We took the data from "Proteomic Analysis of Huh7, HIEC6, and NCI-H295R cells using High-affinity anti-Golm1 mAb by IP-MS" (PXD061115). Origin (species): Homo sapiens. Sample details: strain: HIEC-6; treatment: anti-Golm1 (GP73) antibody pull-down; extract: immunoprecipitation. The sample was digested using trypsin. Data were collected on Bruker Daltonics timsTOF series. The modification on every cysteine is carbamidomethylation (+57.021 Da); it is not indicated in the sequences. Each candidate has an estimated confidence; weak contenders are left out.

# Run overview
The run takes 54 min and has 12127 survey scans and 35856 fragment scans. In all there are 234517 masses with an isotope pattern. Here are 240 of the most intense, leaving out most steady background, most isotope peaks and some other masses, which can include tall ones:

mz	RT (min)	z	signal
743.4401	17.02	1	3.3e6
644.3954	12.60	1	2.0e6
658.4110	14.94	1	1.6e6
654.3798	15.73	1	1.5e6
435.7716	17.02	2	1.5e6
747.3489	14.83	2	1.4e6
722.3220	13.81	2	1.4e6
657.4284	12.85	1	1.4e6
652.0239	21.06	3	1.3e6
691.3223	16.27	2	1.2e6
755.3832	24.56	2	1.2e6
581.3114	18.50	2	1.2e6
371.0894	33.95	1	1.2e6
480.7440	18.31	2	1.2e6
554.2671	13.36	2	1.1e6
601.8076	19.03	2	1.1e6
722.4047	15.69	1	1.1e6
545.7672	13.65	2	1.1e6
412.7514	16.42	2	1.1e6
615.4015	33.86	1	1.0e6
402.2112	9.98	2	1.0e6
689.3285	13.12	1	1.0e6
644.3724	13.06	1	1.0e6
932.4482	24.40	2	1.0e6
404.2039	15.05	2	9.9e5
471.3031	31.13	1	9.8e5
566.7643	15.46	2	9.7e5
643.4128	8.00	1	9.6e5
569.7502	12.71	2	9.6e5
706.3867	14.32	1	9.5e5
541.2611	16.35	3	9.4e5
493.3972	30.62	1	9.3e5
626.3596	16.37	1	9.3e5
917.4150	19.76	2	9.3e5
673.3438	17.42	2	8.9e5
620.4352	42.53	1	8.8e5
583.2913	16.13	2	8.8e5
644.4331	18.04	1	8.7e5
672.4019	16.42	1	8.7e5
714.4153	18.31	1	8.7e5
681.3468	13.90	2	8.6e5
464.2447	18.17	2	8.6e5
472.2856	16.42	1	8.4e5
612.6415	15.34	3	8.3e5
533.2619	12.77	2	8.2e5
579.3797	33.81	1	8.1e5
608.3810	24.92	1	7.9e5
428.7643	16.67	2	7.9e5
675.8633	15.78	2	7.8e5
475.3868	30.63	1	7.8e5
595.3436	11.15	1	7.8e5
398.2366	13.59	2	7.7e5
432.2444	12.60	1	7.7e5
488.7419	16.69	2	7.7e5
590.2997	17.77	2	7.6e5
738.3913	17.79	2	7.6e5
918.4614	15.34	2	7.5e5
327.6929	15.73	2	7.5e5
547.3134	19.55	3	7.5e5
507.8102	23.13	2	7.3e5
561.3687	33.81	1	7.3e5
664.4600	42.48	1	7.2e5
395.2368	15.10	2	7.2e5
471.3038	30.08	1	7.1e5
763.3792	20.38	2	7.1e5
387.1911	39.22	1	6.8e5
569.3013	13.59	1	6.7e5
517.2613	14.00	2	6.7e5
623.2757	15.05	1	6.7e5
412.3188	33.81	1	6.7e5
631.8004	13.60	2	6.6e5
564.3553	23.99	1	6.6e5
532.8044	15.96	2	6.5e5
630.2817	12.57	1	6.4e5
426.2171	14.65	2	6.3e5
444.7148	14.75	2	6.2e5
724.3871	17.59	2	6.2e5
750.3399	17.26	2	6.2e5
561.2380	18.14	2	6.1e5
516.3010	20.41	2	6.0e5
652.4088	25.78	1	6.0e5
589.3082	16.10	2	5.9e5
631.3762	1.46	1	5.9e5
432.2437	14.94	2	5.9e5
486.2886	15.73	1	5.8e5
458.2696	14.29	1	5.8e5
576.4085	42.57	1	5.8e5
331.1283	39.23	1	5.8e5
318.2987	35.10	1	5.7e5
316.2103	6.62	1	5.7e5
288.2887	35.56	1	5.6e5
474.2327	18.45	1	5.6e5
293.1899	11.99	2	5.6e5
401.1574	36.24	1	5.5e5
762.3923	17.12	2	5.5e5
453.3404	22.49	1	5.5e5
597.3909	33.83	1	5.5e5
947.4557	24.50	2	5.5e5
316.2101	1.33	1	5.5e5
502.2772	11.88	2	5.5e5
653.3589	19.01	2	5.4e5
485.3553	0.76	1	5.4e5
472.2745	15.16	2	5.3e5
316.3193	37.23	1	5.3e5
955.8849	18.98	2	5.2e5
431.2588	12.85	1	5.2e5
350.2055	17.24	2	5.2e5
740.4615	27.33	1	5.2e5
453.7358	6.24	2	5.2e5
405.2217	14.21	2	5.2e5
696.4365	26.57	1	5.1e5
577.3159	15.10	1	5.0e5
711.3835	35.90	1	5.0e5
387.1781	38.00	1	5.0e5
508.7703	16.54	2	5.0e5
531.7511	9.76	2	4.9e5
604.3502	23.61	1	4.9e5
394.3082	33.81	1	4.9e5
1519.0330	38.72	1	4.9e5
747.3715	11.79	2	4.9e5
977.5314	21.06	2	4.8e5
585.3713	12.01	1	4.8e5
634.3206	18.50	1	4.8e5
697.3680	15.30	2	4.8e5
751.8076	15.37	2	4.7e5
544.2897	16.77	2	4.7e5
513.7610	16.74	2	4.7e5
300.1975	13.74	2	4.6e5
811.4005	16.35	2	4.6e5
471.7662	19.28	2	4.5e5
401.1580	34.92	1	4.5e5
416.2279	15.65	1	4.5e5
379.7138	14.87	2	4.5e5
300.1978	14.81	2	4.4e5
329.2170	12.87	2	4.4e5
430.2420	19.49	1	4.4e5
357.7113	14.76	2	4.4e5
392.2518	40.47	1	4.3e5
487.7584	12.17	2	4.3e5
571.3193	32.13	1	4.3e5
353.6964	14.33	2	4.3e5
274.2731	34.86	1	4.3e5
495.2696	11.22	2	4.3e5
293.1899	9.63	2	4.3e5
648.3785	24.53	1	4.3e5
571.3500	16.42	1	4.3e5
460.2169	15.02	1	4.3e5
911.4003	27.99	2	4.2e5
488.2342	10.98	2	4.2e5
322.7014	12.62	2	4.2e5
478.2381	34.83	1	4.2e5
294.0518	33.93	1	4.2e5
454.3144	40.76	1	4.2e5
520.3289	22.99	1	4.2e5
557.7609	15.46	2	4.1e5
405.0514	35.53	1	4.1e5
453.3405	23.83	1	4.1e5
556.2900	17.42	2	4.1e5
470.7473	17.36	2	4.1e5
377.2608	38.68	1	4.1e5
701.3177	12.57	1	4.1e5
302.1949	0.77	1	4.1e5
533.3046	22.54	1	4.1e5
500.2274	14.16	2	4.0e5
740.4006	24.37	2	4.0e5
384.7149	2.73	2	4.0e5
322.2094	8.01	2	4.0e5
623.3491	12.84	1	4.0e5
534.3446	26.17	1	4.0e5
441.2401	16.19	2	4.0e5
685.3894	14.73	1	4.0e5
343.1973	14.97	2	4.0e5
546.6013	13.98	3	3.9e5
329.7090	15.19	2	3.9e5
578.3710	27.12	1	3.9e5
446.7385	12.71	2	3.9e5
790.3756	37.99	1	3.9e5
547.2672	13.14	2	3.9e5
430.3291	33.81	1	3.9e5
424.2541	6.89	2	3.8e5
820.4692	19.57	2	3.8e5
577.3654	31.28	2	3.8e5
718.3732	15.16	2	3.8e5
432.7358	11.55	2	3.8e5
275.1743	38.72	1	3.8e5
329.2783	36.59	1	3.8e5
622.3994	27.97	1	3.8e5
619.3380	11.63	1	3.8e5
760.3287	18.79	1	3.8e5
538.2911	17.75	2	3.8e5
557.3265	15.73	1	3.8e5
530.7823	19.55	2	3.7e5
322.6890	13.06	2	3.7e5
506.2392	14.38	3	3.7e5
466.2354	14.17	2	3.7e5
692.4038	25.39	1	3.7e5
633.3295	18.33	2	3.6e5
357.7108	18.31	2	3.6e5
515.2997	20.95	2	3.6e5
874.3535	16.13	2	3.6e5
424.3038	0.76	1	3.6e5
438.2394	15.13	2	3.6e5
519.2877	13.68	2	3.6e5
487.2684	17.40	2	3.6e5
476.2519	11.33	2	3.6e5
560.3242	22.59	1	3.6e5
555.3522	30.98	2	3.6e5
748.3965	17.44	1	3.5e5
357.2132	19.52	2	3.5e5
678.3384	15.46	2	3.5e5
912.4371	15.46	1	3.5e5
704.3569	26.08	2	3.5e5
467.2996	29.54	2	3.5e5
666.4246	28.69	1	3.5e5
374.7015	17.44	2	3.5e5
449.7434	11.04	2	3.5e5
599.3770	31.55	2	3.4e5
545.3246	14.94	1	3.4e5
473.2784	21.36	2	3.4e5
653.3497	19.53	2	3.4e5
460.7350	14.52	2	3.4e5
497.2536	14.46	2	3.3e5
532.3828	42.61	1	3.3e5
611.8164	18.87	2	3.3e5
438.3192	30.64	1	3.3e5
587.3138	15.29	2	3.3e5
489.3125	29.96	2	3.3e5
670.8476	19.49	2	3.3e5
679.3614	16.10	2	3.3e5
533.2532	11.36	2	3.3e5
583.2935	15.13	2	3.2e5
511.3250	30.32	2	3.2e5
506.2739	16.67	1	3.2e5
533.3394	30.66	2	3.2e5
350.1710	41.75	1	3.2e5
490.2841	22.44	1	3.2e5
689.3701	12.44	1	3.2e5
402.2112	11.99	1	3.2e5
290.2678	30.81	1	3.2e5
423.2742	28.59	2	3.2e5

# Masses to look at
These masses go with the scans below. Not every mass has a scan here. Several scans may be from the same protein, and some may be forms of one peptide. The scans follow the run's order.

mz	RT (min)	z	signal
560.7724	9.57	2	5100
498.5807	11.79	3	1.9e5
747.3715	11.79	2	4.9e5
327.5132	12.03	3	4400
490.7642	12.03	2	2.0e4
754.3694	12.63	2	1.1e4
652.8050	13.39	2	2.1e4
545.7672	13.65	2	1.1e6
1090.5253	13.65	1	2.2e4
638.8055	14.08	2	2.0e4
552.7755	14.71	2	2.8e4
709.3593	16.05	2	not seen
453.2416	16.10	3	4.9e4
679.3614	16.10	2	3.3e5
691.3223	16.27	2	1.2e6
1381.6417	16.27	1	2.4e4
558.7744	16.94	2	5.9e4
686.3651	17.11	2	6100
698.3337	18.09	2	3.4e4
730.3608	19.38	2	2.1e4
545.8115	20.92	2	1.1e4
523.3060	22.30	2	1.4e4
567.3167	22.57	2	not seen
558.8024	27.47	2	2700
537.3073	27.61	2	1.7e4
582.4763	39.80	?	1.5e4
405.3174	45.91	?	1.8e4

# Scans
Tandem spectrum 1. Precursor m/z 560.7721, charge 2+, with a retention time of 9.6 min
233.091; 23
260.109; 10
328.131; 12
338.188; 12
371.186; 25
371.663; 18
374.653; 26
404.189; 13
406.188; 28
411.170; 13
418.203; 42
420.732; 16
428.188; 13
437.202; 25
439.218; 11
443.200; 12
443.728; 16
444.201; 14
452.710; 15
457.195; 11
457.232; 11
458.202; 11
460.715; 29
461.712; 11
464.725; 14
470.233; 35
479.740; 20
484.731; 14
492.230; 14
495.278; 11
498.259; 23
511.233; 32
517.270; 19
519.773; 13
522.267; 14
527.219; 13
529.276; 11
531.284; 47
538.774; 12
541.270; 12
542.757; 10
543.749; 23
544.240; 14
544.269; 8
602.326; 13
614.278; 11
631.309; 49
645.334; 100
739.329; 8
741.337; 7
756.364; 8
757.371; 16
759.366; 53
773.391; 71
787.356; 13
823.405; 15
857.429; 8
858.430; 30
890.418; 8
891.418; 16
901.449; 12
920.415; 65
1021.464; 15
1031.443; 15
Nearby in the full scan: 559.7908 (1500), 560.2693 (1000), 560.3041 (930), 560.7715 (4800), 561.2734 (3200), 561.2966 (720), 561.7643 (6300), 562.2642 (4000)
Fragment annotation:
ion	m/z
y3	418.203
b4-H2O	458.202
y7++	460.715
int. QNLN	470.233
y8++	511.233
y4	531.284
y5	645.334
y6-NH3	756.364
y6	773.391
y7	920.415
y8	1021.464
Call: VTM[Oxidation]QNLND[Methyl]R, probability 0.80 / VTM[Oxidation]QNLNDR[Methyl], probability 0.10
From: Keratin, type I cytoskeletal 10 (KRT10, P13645) (or a close relative), a common contaminant

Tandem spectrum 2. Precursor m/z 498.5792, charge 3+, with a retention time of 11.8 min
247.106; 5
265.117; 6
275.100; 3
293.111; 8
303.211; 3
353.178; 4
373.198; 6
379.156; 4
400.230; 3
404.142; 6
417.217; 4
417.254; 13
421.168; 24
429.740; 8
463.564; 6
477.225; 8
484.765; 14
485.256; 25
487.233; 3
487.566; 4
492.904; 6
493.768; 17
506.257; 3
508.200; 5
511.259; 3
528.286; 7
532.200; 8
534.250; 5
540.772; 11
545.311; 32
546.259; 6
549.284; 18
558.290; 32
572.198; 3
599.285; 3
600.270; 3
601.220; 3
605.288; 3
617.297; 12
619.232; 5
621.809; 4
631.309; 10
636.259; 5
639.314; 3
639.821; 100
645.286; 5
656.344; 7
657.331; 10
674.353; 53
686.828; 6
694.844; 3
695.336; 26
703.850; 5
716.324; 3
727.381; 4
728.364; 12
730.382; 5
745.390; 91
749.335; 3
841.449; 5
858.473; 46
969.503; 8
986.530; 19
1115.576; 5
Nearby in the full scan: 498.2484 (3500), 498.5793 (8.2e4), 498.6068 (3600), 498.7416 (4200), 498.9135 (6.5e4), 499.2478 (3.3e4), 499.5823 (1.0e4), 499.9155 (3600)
Fragment annotation:
ion	m/z
int. YE-CO	265.117
int. YE-H2O	275.100
int. YE	293.111
y2	303.211
y6++	373.198
b3	379.156
y3-NH3	400.230
y3	417.254
int. QYE	421.168
y7++	429.740
y8-H2O++	484.765
y8-NH3++	485.256
parent-NH3+++	492.904
y8++	493.768
b4	508.200
y4-NH3	528.286
int. YEQL	534.250
y4	545.311
y9-H2O++	549.284
y9++	558.290
b5-NH3	619.232
y10-NH3++	631.309
b5	636.259
y10++	639.821
y5-H2O	656.344
y5-NH3	657.331
y5	674.353
y11-H2O++	694.844
y11-NH3++	695.336
y11++	703.850
y6-H2O	727.381
y6-NH3	728.364
y6	745.390
b6	749.335
y7-NH3	841.449
y7	858.473
y8-NH3	969.503
y8	986.530
y9	1115.576
Call: SQYEQLAEQNRK, probability 0.99
From: Keratin, type I cytoskeletal 10 (KRT10, P13645) (or a close relative), a common contaminant

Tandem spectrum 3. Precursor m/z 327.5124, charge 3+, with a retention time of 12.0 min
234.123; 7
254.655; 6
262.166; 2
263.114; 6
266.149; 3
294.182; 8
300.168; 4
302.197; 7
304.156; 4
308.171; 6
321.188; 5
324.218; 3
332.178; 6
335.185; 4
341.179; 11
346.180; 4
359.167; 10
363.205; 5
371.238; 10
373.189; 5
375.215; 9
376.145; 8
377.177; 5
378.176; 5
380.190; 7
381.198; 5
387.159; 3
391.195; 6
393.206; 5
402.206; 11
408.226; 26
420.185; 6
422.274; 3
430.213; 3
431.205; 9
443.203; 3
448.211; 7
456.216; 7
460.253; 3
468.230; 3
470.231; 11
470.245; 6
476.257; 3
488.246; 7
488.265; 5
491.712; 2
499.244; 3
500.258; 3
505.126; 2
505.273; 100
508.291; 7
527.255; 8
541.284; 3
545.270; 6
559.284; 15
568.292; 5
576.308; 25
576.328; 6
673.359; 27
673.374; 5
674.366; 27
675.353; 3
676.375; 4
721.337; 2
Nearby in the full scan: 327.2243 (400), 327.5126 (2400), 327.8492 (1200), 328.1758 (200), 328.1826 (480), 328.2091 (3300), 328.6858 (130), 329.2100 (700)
Fragment annotation:
ion	m/z
int. PAP	266.149
y2	294.182
b3	308.171
int. PAPN	380.190
y3-NH3	391.195
y3	408.226
b5	476.257
y4-NH3	488.246
y4	505.273
y5-NH3	559.284
y5	576.308
y6	673.374
Call: IGHPAPNFK, probability 0.99
From: Peroxiredoxin-1 (PRDX1, Q06830)

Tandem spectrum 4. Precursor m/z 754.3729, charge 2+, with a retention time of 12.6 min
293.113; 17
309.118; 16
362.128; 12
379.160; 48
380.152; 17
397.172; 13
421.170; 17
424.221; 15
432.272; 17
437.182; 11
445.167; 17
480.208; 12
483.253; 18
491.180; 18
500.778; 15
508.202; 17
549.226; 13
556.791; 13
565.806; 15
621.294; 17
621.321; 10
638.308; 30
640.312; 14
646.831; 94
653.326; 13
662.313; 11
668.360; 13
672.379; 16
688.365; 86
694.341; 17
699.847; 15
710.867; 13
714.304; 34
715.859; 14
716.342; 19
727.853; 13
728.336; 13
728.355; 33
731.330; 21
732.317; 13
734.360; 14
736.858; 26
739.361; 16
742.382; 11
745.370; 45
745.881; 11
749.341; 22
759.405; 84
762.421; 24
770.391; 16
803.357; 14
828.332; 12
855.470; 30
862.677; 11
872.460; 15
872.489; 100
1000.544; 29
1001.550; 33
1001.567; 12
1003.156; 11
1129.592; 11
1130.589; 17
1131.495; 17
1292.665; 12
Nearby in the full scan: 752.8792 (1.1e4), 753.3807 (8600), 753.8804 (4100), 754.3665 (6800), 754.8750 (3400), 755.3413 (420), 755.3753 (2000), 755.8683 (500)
Fragment annotation:
ion	m/z
int. YE	293.113
b3-NH3	362.128
b3	379.160
int. QYE	421.170
a4	480.208
b4-NH3	491.180
y8++	500.778
b4	508.202
int. QYEQ	549.226
y9-NH3++	556.791
y10-NH3++	638.308
y10++	646.831
y5	688.365
y11++	710.867
b6-H2O	731.330
b6-NH3	732.317
y6-NH3	742.382
parent-H2O++	745.370
b6	749.341
y6	759.405
b7-NH3	803.357
y7-NH3	855.470
y7	872.489
y8	1000.544
y8 iso1	1001.550
y9	1129.592
y10	1292.665
Call: SQYEQLAE[Methyl]QNRK, probability 0.45 / SQYEQLAEQNR[Methyl]K, probability 0.45
From: Keratin, type I cytoskeletal 10 (KRT10, P13645) (or a close relative), a common contaminant

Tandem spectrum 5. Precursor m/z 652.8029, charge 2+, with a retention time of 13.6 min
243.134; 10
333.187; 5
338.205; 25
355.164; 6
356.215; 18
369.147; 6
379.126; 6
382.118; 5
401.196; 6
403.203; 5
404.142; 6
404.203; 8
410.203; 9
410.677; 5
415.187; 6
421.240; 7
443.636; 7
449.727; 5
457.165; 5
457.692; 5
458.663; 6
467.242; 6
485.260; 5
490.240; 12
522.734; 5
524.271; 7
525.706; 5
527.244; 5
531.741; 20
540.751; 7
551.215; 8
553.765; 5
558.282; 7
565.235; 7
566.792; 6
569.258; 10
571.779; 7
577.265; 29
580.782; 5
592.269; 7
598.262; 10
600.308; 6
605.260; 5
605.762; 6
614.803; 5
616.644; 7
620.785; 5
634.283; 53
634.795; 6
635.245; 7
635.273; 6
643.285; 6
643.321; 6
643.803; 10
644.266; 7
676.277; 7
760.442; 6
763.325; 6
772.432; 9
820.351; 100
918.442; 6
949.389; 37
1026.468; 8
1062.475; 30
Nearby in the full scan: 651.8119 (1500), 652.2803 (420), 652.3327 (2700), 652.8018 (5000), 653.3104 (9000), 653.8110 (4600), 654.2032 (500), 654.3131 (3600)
Fragment annotation:
ion	m/z
b2	243.134
b3-H2O	338.205
b3	356.215
y5	403.203
y10++	410.677
b4-H2O	467.242
b4	485.260
y6	490.240
y12-H2O++	522.734
b5-H2O	524.271
y12++	531.741
y7	577.265
y8	634.283
parent-H2O++	643.803
y9	763.325
y10	820.351
y11	949.389
y12	1062.475
Call: [Acetyl]-SLLEGEGSSGGGGR, probability 0.70
From: Keratin, type I cytoskeletal 10 (KRT10, P13645) (or a close relative), a common contaminant, if the peptide is right

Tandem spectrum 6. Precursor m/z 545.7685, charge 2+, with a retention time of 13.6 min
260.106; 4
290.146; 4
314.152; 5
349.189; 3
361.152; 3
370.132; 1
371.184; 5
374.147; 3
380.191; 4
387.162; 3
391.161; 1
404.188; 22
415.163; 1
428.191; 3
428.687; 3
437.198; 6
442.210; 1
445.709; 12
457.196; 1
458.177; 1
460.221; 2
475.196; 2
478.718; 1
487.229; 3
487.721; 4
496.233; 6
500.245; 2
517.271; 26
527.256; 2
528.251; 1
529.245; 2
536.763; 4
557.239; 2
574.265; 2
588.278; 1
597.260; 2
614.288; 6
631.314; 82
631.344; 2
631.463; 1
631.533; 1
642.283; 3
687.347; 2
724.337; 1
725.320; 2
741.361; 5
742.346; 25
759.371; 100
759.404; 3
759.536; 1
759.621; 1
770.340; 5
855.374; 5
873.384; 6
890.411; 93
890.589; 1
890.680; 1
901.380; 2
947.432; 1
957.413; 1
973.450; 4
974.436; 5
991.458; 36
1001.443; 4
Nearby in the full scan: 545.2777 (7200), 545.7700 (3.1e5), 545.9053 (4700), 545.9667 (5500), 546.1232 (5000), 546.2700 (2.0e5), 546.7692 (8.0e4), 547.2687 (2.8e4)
Fragment annotation:
ion	m/z
int. MQ	260.106
y2	290.146
b3-H2O	314.152
int. TMQ	361.152
y6-H2O++	371.184
int. MQN	374.147
y6++	380.191
y3-NH3	387.162
y3	404.188
y7-NH3++	437.198
b4-H2O	442.210
y7++	445.709
b4	460.221
int. TMQN	475.196
y8-H2O++	487.229
y8-NH3++	487.721
y8++	496.233
y4-NH3	500.245
y4	517.271
parent-H2O++	536.763
b5-NH3	557.239
b5	574.265
y5-NH3	614.288
y5	631.314
b6	687.347
y6-H2O	741.361
y6-NH3	742.346
y6	759.371
y7-NH3	873.384
y7	890.411
y8-H2O	973.450
y8-NH3	974.436
y8	991.458
Call: VTMQNLNDR, probability 0.99
From: Keratin, type I cytoskeletal 10 (KRT10, P13645) (or a close relative), a common contaminant

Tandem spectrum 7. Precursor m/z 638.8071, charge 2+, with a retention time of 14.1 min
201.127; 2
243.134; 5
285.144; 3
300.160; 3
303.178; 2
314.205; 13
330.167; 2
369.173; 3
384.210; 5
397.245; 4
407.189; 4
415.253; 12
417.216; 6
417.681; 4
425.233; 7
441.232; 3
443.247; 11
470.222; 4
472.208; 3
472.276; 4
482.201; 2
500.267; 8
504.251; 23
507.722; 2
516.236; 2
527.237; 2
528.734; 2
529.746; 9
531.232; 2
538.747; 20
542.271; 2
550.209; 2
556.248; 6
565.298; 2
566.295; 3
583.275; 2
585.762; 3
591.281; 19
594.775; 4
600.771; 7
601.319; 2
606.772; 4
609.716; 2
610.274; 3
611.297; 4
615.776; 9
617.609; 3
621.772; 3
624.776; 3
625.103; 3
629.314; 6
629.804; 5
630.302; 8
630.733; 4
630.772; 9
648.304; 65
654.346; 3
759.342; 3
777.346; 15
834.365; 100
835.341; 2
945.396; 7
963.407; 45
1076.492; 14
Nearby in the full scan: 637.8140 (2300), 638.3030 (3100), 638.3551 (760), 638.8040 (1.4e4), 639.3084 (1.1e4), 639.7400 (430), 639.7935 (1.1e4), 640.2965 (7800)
Fragment annotation:
ion	m/z
b2	201.127
int. LE	243.134
y3	303.178
b3	314.205
a4	415.253
y5	417.216
y10++	417.681
b4-H2O	425.233
b4	443.247
a5	472.276
y11++	482.201
b5	500.267
y6	504.251
y12-H2O++	529.746
y12++	538.747
y7	591.281
a6	601.319
b6-H2O	611.297
b6	629.314
parent-H2O++	629.804
parent-NH3++	630.302
y8	648.304
y9-H2O	759.342
y9	777.346
y10	834.365
y11-H2O	945.396
y11	963.407
y12	1076.492
Call: SLLEGEGSSGGGGR[Methyl], probability 0.85
From: Keratin, type I cytoskeletal 10 (KRT10, P13645) (or a close relative), a common contaminant

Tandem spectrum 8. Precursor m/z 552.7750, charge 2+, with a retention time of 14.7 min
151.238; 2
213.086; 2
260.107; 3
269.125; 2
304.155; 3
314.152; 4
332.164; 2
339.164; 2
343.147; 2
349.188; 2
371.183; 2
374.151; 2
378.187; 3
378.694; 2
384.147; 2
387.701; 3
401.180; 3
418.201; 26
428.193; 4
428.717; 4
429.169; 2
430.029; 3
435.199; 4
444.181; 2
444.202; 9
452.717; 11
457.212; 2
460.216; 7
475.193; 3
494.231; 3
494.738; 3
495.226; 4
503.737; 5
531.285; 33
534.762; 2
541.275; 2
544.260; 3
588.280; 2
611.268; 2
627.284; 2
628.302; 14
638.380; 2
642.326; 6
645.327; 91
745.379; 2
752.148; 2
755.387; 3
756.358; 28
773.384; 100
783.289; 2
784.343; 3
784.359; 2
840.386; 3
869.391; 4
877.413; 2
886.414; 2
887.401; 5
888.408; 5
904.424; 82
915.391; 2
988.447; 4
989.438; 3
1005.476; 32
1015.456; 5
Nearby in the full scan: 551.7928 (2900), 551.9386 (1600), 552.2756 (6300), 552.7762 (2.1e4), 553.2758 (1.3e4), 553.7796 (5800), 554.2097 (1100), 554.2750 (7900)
Compared with scan 6, the neutral mass is about 14.01 Da heavier. The peaks in common include scan 6's b4. Moved by the same mass: scan 6's y3 to 418.201, y4 to 531.285, y5 to 645.327, y6 to 773.384, y7 to 904.424.
Fragment annotation:
ion	m/z
int. MQ	260.107
b3-H2O	314.152
b3	332.164
y6-H2O++	378.187
y3	418.201
y7-NH3++	444.202
y7++	452.717
b4	460.216
int. TMQN	475.193
y8-H2O++	494.231
y4	531.285
parent-NH3++	544.260
y5-NH3	628.302
y5	645.327
y6-NH3	756.358
y6	773.384
b7-NH3	784.359
y7-H2O	886.414
y7-NH3	887.401
y7-NH3 iso1	888.408
y7	904.424
y8-NH3	988.447
y8	1005.476
Call: VTMQNLND[Methyl]R, probability 0.80 / VTMQNLNDR[Methyl], probability 0.10
From: Keratin, type I cytoskeletal 10 (KRT10, P13645) (or a close relative), a common contaminant

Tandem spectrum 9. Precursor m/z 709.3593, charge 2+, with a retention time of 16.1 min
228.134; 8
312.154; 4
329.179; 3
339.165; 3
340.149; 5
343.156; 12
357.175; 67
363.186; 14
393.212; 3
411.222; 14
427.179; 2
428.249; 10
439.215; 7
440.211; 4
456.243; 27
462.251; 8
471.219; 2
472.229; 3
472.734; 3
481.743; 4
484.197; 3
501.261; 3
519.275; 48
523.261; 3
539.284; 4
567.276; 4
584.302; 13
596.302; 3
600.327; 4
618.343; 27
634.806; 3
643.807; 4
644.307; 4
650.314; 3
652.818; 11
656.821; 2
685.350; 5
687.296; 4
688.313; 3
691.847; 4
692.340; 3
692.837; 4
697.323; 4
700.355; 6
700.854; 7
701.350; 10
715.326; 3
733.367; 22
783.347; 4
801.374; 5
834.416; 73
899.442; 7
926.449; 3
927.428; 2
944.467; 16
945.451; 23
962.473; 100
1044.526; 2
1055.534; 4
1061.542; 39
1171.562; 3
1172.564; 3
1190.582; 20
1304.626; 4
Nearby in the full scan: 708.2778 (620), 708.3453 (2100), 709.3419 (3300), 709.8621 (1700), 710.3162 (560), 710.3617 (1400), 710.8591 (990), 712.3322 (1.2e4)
Fragment annotation:
ion	m/z
b2	228.134
a3	329.179
b3-H2O	339.165
b3-NH3	340.149
b3	357.175
y3	363.186
a4	428.249
b4-NH3	439.215
b4	456.243
y4	462.251
int. NEVQ	471.219
y9-H2O++	472.734
y9++	481.743
y5-H2O	501.261
y5	519.275
b5-NH3	567.276
b5	584.302
y6-H2O	600.327
y6	618.343
y12-H2O++	643.807
y12-NH3++	644.307
y12++	652.818
b6	685.350
parent-H2O++	700.355
parent-H2O++ iso1	700.854
parent-H2O++ iso2	701.350
y7	733.367
b7-NH3	783.347
y8	834.416
b8	899.442
y9-H2O	944.467
y9-NH3	945.451
y9	962.473
b10	1055.534
y10	1061.542
y11-H2O	1172.564
y11	1190.582
y12	1304.626
Call: INEVQTDVGVDTK, probability 0.99
From: Twinfilin-1 (TWF1, Q12792)

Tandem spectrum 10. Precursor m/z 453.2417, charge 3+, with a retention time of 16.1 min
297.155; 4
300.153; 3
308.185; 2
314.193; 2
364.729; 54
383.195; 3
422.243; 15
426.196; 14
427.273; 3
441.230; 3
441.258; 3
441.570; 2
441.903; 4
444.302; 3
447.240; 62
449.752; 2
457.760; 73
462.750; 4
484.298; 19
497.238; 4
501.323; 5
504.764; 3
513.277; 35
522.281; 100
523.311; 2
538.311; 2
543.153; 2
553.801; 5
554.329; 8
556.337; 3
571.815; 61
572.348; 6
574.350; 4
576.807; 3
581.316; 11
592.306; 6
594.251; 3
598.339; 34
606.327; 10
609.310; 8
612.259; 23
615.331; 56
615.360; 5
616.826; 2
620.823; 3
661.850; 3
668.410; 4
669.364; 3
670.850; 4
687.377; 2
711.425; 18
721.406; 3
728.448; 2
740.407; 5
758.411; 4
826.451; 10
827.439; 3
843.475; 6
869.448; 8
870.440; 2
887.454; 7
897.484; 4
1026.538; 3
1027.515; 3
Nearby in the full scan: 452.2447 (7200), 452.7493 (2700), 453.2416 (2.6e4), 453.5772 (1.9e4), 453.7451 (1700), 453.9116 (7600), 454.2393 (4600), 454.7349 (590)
Fragment annotation:
ion	m/z
b3-H2O	297.155
int. VEA	300.153
y5++	308.185
y2-NH3	314.193
y6++	364.729
y7++	422.243
b4-H2O	426.196
y3-NH3	427.273
int. NGLR	441.258
y3	444.302
parent-H2O+++	447.240
y8++	457.760
y4-NH3	484.298
b5-H2O	497.238
y4	501.323
y9-H2O++	513.277
y9++	522.281
y10++	571.815
b11++	592.306
y5-NH3	598.339
y11-H2O++	606.327
b6-H2O	612.259
y11++	615.331
y5	615.360
y6-NH3	711.425
y6	728.448
y7-NH3	826.451
y7	843.475
y8-NH3	897.484
Call: QSVEADINGLRR, probability 0.99
From: Keratin, type I cytoskeletal 10 (KRT10, P13645) (or a close relative), a common contaminant

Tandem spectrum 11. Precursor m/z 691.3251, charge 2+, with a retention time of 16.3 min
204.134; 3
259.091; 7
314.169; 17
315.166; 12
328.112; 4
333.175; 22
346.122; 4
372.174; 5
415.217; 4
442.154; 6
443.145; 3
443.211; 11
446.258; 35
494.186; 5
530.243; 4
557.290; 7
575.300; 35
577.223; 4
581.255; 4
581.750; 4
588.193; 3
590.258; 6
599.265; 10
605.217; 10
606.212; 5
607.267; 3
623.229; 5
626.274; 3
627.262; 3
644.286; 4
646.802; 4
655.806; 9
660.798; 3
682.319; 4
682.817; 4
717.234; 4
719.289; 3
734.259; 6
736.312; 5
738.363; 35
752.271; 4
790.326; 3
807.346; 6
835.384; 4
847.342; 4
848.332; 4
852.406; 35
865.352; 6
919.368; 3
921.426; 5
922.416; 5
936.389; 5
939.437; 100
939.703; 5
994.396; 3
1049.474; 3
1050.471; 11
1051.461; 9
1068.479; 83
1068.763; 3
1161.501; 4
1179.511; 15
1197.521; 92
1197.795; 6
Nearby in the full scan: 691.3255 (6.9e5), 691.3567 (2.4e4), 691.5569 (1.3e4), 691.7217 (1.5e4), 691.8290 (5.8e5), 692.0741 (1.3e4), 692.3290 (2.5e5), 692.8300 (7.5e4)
Fragment annotation:
ion	m/z
y2	204.134
int. EE	259.091
b3	314.169
y3-H2O	315.166
int. EES-H2O	328.112
y3	333.175
int. EES	346.122
int. LEE	372.174
a4	415.217
b4	443.211
y4	446.258
int. ESNY	494.186
b5	530.243
y5-H2O	557.290
y5	575.300
y10-H2O++	590.258
y10++	599.265
b6-H2O	626.274
b6-NH3	627.262
b6	644.286
y11-H2O++	646.802
y11++	655.806
parent-H2O++	682.319
parent-NH3++	682.817
y6	738.363
b7-NH3	790.326
b7	807.346
y7-NH3	835.384
y7	852.406
b8-NH3	919.368
y8-H2O	921.426
y8-NH3	922.416
b8	936.389
y8	939.437
b9	1049.474
y9-H2O	1050.471
y9-NH3	1051.461
y9	1068.479
y10-H2O	1179.511
y10	1197.521
Call: ALEESNYELEGK, probability 0.99
From: Keratin, type I cytoskeletal 10 (KRT10, P13645) (or a close relative), a common contaminant

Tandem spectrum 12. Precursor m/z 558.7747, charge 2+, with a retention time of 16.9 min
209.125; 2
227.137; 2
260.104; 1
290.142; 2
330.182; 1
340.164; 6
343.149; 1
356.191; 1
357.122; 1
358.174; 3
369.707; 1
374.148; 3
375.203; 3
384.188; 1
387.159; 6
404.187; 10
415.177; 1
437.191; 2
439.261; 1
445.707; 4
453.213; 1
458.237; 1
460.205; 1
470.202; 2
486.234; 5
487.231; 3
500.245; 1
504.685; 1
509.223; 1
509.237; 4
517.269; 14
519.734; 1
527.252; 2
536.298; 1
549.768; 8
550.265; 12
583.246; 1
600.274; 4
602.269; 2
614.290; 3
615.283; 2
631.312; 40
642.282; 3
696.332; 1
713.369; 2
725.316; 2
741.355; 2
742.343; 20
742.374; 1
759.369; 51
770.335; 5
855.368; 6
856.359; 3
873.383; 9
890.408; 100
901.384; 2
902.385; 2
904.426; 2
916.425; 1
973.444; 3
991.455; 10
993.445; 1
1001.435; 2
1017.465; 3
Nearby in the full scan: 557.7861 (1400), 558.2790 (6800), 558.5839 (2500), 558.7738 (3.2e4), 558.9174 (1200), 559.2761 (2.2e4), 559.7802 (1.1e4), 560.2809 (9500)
Relative to scan 6, this peptide measures about 26.01 Da heavier. Recurring here: that scan's y2, y3, y4, y5, y6, y7, y7++ and y8. Shifted by that mass: that scan's b4 to 486.234, b5 to 600.274.
Fragment annotation:
ion	m/z
b2-H2O	209.125
b2	227.137
int. MQ	260.104
y2	290.142
a3	330.182
b3-H2O	340.164
int. QNL	356.191
b3	358.174
int. MQN	374.148
y3-NH3	387.159
y3	404.187
y7-NH3++	437.191
y7++	445.707
a4	458.237
b4	486.234
y8-H2O++	487.231
y4-NH3	500.245
y4	517.269
parent-H2O++	549.768
parent-NH3++	550.265
b5-NH3	583.246
b5	600.274
y5-NH3	614.290
y5	631.312
b6-NH3	696.332
y6-H2O	741.355
y6-NH3	742.343
y6	759.369
y7-NH3	873.383
y7	890.408
y8-H2O	973.444
y8	991.455
Call: [Delta:H(2)C(2)]-VTMQNLNDR, probability 0.80
From: Keratin, type I cytoskeletal 10 (KRT10, P13645) (or a close relative), a common contaminant, if the peptide is right

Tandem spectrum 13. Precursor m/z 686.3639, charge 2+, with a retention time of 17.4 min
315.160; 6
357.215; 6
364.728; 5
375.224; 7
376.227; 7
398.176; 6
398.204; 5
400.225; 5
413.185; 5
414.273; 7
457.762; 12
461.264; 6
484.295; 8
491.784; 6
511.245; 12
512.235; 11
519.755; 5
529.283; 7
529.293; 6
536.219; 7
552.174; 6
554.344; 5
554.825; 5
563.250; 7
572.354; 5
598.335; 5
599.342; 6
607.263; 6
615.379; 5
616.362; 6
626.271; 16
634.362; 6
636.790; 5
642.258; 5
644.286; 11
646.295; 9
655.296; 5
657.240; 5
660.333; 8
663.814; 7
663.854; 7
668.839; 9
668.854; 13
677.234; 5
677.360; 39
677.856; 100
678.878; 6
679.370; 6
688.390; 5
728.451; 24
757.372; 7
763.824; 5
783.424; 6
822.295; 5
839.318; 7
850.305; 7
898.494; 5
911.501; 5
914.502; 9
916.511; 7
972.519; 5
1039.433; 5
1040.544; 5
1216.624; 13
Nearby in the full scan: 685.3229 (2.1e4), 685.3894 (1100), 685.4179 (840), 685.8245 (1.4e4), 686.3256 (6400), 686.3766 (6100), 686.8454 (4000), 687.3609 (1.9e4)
Fragment annotation: nothing assigned
Call: no reliable match

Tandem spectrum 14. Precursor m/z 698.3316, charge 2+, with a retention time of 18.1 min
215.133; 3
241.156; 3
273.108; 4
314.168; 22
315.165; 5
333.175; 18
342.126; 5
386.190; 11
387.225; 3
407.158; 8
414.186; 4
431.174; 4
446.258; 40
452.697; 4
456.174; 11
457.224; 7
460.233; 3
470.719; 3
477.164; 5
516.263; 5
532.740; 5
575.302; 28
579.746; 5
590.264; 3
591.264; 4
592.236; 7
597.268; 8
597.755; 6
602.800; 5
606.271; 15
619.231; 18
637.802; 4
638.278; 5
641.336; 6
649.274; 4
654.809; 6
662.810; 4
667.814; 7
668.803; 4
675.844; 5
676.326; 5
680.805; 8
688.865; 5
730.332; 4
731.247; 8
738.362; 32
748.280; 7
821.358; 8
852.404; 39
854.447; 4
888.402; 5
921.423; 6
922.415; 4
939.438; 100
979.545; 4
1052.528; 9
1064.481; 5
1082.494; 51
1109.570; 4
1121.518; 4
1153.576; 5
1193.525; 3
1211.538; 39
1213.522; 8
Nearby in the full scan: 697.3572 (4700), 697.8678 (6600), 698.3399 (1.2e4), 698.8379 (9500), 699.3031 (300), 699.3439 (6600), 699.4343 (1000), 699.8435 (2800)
Against scan 11, the neutral mass is about 14.01 Da heavier. The peaks in common include scan 11's b3, y3, y4, y5, y6, y7 and y8. Shifted by that mass, divided by the ion's charge: that scan's b4 to 457.224, b7 to 821.358, y9 to 1082.494, y10 to 1211.538, y10++ to 606.271.
Fragment annotation:
ion	m/z
int. EE[Methyl]	273.108
b3	314.168
y3-H2O	315.165
y3	333.175
int. LEE[Methyl]	386.190
y4	446.258
b4	457.224
y9-H2O++	532.740
y5	575.302
y10-H2O++	597.268
y10-NH3++	597.755
y10++	606.271
y11++	662.810
y6	738.362
b7	821.358
y7	852.404
y8-H2O	921.423
y8-NH3	922.415
y8	939.438
y9-H2O	1064.481
y9	1082.494
y10-H2O	1193.525
y10	1211.538
Call: ALEE[Methyl]SNYELEGK, probability 0.90
From: Keratin, type I cytoskeletal 10 (KRT10, P13645) (or a close relative), a common contaminant

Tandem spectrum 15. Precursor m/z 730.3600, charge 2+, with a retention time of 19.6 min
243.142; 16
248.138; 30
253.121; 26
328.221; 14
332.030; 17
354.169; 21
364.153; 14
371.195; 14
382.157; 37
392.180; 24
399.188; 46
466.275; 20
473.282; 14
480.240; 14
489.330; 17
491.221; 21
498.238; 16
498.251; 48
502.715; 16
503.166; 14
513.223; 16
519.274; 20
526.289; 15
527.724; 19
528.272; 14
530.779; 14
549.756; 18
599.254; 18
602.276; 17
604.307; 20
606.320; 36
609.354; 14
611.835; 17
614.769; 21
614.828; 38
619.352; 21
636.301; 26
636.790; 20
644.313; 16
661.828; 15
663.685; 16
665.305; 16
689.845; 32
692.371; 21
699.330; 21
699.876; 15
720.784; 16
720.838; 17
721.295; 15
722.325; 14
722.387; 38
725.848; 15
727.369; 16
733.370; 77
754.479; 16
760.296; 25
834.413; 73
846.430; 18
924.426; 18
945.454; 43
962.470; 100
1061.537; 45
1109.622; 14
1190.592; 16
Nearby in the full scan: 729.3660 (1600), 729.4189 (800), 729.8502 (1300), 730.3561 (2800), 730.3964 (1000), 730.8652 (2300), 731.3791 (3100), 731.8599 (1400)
Against scan 9, this peptide measures about 42.00 Da heavier. The peaks in common include that scan's y5, y7, y8, y9, y10 and y11. Moved by the same mass: scan 9's b4 to 498.251.
Fragment annotation:
ion	m/z
b2-NH3	253.121
a3	371.195
b3-NH3	382.157
b3	399.188
b4-H2O	480.240
b4	498.251
y5	519.274
y12-NH3++	644.313
b6	727.369
y7	733.370
y8	834.413
b8-NH3	924.426
y9-NH3	945.454
y9	962.470
y10	1061.537
y11	1190.592
Call: [Acetyl]-INEVQTDVGVDTK, probability 0.80
From: Twinfilin-1 (TWF1, Q12792), if the peptide is right

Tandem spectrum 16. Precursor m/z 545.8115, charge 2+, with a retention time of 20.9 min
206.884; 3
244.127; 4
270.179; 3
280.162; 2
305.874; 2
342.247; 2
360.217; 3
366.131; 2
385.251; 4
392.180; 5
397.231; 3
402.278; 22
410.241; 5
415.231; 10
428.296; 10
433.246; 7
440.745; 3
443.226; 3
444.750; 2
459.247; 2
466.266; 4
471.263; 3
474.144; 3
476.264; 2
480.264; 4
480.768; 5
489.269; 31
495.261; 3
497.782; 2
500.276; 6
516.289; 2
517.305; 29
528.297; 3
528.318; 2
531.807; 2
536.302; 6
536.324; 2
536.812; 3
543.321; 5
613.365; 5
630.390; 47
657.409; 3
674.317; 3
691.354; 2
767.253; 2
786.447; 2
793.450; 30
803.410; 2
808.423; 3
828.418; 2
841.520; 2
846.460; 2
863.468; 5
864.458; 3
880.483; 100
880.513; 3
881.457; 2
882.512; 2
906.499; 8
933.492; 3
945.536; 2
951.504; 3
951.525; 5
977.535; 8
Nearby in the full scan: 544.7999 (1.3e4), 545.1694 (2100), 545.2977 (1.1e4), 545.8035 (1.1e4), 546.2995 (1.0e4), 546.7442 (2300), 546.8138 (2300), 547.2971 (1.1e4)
Fragment annotation:
ion	m/z
int. DK	244.127
a3	270.179
b3-H2O	280.162
y3-NH3	385.251
int. YLD	392.180
y6++	397.231
y3	402.278
y7++	440.745
b4-H2O	443.226
y8++	476.264
y4-NH3	500.276
y4	517.305
parent-H2O++	536.812
y5-NH3	613.365
y5	630.390
y6	793.450
y7	880.483
y8	951.525
Call: [Delta:H(2)C(2)]-LASYLDKVR, probability 0.80
From: Keratin, type I cytoskeletal 10 (KRT10, P13645) (or a close relative), a common contaminant, if the peptide is right

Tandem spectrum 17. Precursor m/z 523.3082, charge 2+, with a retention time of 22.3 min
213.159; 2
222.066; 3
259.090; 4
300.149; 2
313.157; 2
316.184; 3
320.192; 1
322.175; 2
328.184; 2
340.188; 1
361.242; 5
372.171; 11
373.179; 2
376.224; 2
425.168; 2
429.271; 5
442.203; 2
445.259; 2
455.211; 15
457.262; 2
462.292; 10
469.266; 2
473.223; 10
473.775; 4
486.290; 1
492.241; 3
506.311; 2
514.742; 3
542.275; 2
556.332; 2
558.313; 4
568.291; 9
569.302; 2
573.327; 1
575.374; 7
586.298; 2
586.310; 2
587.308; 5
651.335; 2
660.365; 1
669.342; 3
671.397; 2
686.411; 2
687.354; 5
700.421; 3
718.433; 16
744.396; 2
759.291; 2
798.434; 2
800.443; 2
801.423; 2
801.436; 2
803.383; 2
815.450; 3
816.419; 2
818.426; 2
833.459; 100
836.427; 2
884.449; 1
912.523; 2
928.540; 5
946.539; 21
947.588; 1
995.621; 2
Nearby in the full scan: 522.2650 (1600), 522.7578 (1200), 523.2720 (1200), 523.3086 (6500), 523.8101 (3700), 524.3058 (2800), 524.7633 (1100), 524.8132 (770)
Fragment annotation:
ion	m/z
b2	213.159
int. DE[Methyl]	259.090
int. TLT	316.184
b3	328.184
y3	361.242
int. LTLT	429.271
y4-NH3	445.259
y4	462.292
int. DE[Methyl]LT	473.223
y8++	473.775
y5	575.374
y6-H2O	700.421
y6	718.433
y7-H2O	815.450
y7	833.459
y8-H2O	928.540
y8	946.539
Call: VLDE[Methyl]LTLTK, probability 0.90
From: Keratin, type I cytoskeletal 10 (KRT10, P13645) (or a close relative), a common contaminant

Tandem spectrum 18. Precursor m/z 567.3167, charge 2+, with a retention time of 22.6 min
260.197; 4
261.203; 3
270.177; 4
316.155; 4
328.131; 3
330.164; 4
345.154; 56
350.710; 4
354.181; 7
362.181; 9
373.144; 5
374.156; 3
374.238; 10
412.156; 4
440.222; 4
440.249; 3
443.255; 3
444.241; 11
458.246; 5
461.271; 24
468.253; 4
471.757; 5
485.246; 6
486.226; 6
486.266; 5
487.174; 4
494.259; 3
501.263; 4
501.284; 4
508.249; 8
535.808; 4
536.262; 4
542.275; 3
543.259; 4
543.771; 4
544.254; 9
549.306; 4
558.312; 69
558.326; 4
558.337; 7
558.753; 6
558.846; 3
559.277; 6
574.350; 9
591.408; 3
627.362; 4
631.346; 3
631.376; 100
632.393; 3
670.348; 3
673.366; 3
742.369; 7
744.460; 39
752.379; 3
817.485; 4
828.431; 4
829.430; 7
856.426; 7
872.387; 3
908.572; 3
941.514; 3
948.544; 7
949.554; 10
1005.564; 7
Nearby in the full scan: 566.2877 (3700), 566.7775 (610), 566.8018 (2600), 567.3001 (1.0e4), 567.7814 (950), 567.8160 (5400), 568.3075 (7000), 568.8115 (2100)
Fragment annotation:
ion	m/z
y2	260.197
y3	374.238
y4-H2O	443.255
y4-NH3	444.241
y4	461.271
b5-H2O	485.246
b6-H2O	542.275
b6-NH3	543.259
parent-H2O++	558.312
y5	574.350
y6	631.376
b7	673.366
y7	744.460
b9-H2O	856.426
y9	948.544
y10	1005.564
Call: QGGFLGLSNIK, probability 0.99
From: Mucin-1 (MUC1, P15941)

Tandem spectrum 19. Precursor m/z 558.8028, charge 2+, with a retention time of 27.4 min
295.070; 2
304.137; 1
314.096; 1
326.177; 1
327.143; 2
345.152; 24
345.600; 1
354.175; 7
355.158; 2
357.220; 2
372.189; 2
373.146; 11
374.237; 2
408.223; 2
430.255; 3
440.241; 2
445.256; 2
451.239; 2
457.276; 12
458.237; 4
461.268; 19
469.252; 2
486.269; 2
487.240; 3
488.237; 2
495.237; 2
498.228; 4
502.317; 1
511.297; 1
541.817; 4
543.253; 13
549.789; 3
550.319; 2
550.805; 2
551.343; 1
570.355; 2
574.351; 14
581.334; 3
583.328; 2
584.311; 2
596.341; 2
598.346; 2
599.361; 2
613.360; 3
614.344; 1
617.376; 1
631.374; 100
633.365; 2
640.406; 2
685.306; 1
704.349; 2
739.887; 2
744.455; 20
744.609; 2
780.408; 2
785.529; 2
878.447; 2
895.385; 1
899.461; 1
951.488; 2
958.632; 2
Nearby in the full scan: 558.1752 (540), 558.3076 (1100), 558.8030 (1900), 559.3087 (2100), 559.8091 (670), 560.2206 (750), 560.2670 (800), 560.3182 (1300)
Relative to scan 18, the neutral mass is about 17.03 Da lighter. The peaks in common include that scan's y3, y4, y5, y6 and y7.
Fragment annotation:
ion	m/z
a4	345.152
b4	373.146
y3	374.237
y4	461.268
b6	543.253
y5	574.351
y6-H2O	613.360
y6-NH3	614.344
y6	631.374
y7	744.455
Call: [Gln->pyro-Glu]-QGGFLGLSNIK, probability 0.99
From: Mucin-1 (MUC1, P15941)

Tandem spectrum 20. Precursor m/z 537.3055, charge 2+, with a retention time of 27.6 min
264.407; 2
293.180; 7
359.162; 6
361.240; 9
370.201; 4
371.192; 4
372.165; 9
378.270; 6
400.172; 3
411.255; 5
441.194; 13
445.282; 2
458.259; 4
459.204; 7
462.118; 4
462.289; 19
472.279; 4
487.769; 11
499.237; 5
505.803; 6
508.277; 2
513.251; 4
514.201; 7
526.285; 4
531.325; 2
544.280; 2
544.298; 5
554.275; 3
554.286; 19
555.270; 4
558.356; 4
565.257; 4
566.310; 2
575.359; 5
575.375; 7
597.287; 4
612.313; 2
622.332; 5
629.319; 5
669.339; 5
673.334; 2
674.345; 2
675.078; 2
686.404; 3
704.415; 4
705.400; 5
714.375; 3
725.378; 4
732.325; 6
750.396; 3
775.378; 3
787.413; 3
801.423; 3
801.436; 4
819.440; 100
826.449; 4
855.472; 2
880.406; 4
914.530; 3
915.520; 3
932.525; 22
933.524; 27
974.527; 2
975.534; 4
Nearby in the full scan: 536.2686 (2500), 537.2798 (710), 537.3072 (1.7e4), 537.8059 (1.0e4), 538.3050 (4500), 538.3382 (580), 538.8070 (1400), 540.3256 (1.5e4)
Against scan 17, this peptide measures about 27.99 Da heavier. Shared peaks include that scan's y3, y4 and y5.
Fragment annotation:
ion	m/z
y3	361.240
int. DELT	459.204
y4	462.289
b4	499.237
y5	575.375
b5	612.313
y6-H2O	686.404
y6	704.415
y7-H2O	801.436
y7	819.440
b7	826.449
y8	932.525
Call: [Acetyl]-VLDELTLTK, probability 0.85
From: Keratin, type I cytoskeletal 10 (KRT10, P13645) (or a close relative), a common contaminant

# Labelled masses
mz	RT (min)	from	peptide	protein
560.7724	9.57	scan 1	VTM[Oxidation]QNLND[Methyl]R (site uncertain)	KRT10 (or a close relative), a contaminant
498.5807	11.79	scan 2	SQYEQLAEQNRK	KRT10 (or a close relative), a contaminant
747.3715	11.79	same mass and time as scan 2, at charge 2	SQYEQLAEQNRK	KRT10 (or a close relative), a contaminant
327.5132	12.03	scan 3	IGHPAPNFK	PRDX1
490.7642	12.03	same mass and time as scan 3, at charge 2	IGHPAPNFK	PRDX1
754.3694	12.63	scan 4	SQYEQLAE[Methyl]QNRK (site uncertain)	KRT10 (or a close relative), a contaminant
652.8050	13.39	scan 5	[Acetyl]-SLLEGEGSSGGGGR (uncertain)	KRT10 (or a close relative), a contaminant, if the peptide is right
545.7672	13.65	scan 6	VTMQNLNDR	KRT10 (or a close relative), a contaminant
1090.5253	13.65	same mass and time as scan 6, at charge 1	VTMQNLNDR	KRT10 (or a close relative), a contaminant
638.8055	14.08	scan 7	SLLEGEGSSGGGGR[Methyl]	KRT10 (or a close relative), a contaminant
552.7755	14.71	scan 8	VTMQNLND[Methyl]R (site uncertain)	KRT10 (or a close relative), a contaminant
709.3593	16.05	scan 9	INEVQTDVGVDTK	TWF1
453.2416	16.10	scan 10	QSVEADINGLRR	KRT10 (or a close relative), a contaminant
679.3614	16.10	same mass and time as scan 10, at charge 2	QSVEADINGLRR	KRT10 (or a close relative), a contaminant
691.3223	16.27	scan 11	ALEESNYELEGK	KRT10 (or a close relative), a contaminant
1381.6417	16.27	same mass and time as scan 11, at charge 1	ALEESNYELEGK	KRT10 (or a close relative), a contaminant
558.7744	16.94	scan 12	[Delta:H(2)C(2)]-VTMQNLNDR (uncertain)	KRT10 (or a close relative), a contaminant, if the peptide is right
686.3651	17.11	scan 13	unknown	-
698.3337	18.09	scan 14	ALEE[Methyl]SNYELEGK	KRT10 (or a close relative), a contaminant
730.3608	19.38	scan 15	[Acetyl]-INEVQTDVGVDTK (uncertain)	TWF1, if the peptide is right
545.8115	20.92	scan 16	[Delta:H(2)C(2)]-LASYLDKVR (uncertain)	KRT10 (or a close relative), a contaminant, if the peptide is right
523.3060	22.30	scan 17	VLDE[Methyl]LTLTK	KRT10 (or a close relative), a contaminant
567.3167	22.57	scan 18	QGGFLGLSNIK	MUC1
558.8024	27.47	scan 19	[Gln->pyro-Glu]-QGGFLGLSNIK	MUC1
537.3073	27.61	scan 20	[Acetyl]-VLDELTLTK	KRT10 (or a close relative), a contaminant
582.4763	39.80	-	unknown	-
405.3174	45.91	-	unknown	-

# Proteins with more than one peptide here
- Scans 1, 2, 4, 6, 7, 8, 10, 11, 14, 17 and 20: 6 peptides of Keratin, type I cytoskeletal 10 (KRT10, P13645), a common contaminant. These scans cover residues 148-156, 166-177, 246-266, 323-334 and 451-464 of its 584 residues. 2 of the peptides could also come from a close relative. Scans 5, 12 and 16 may belong here too.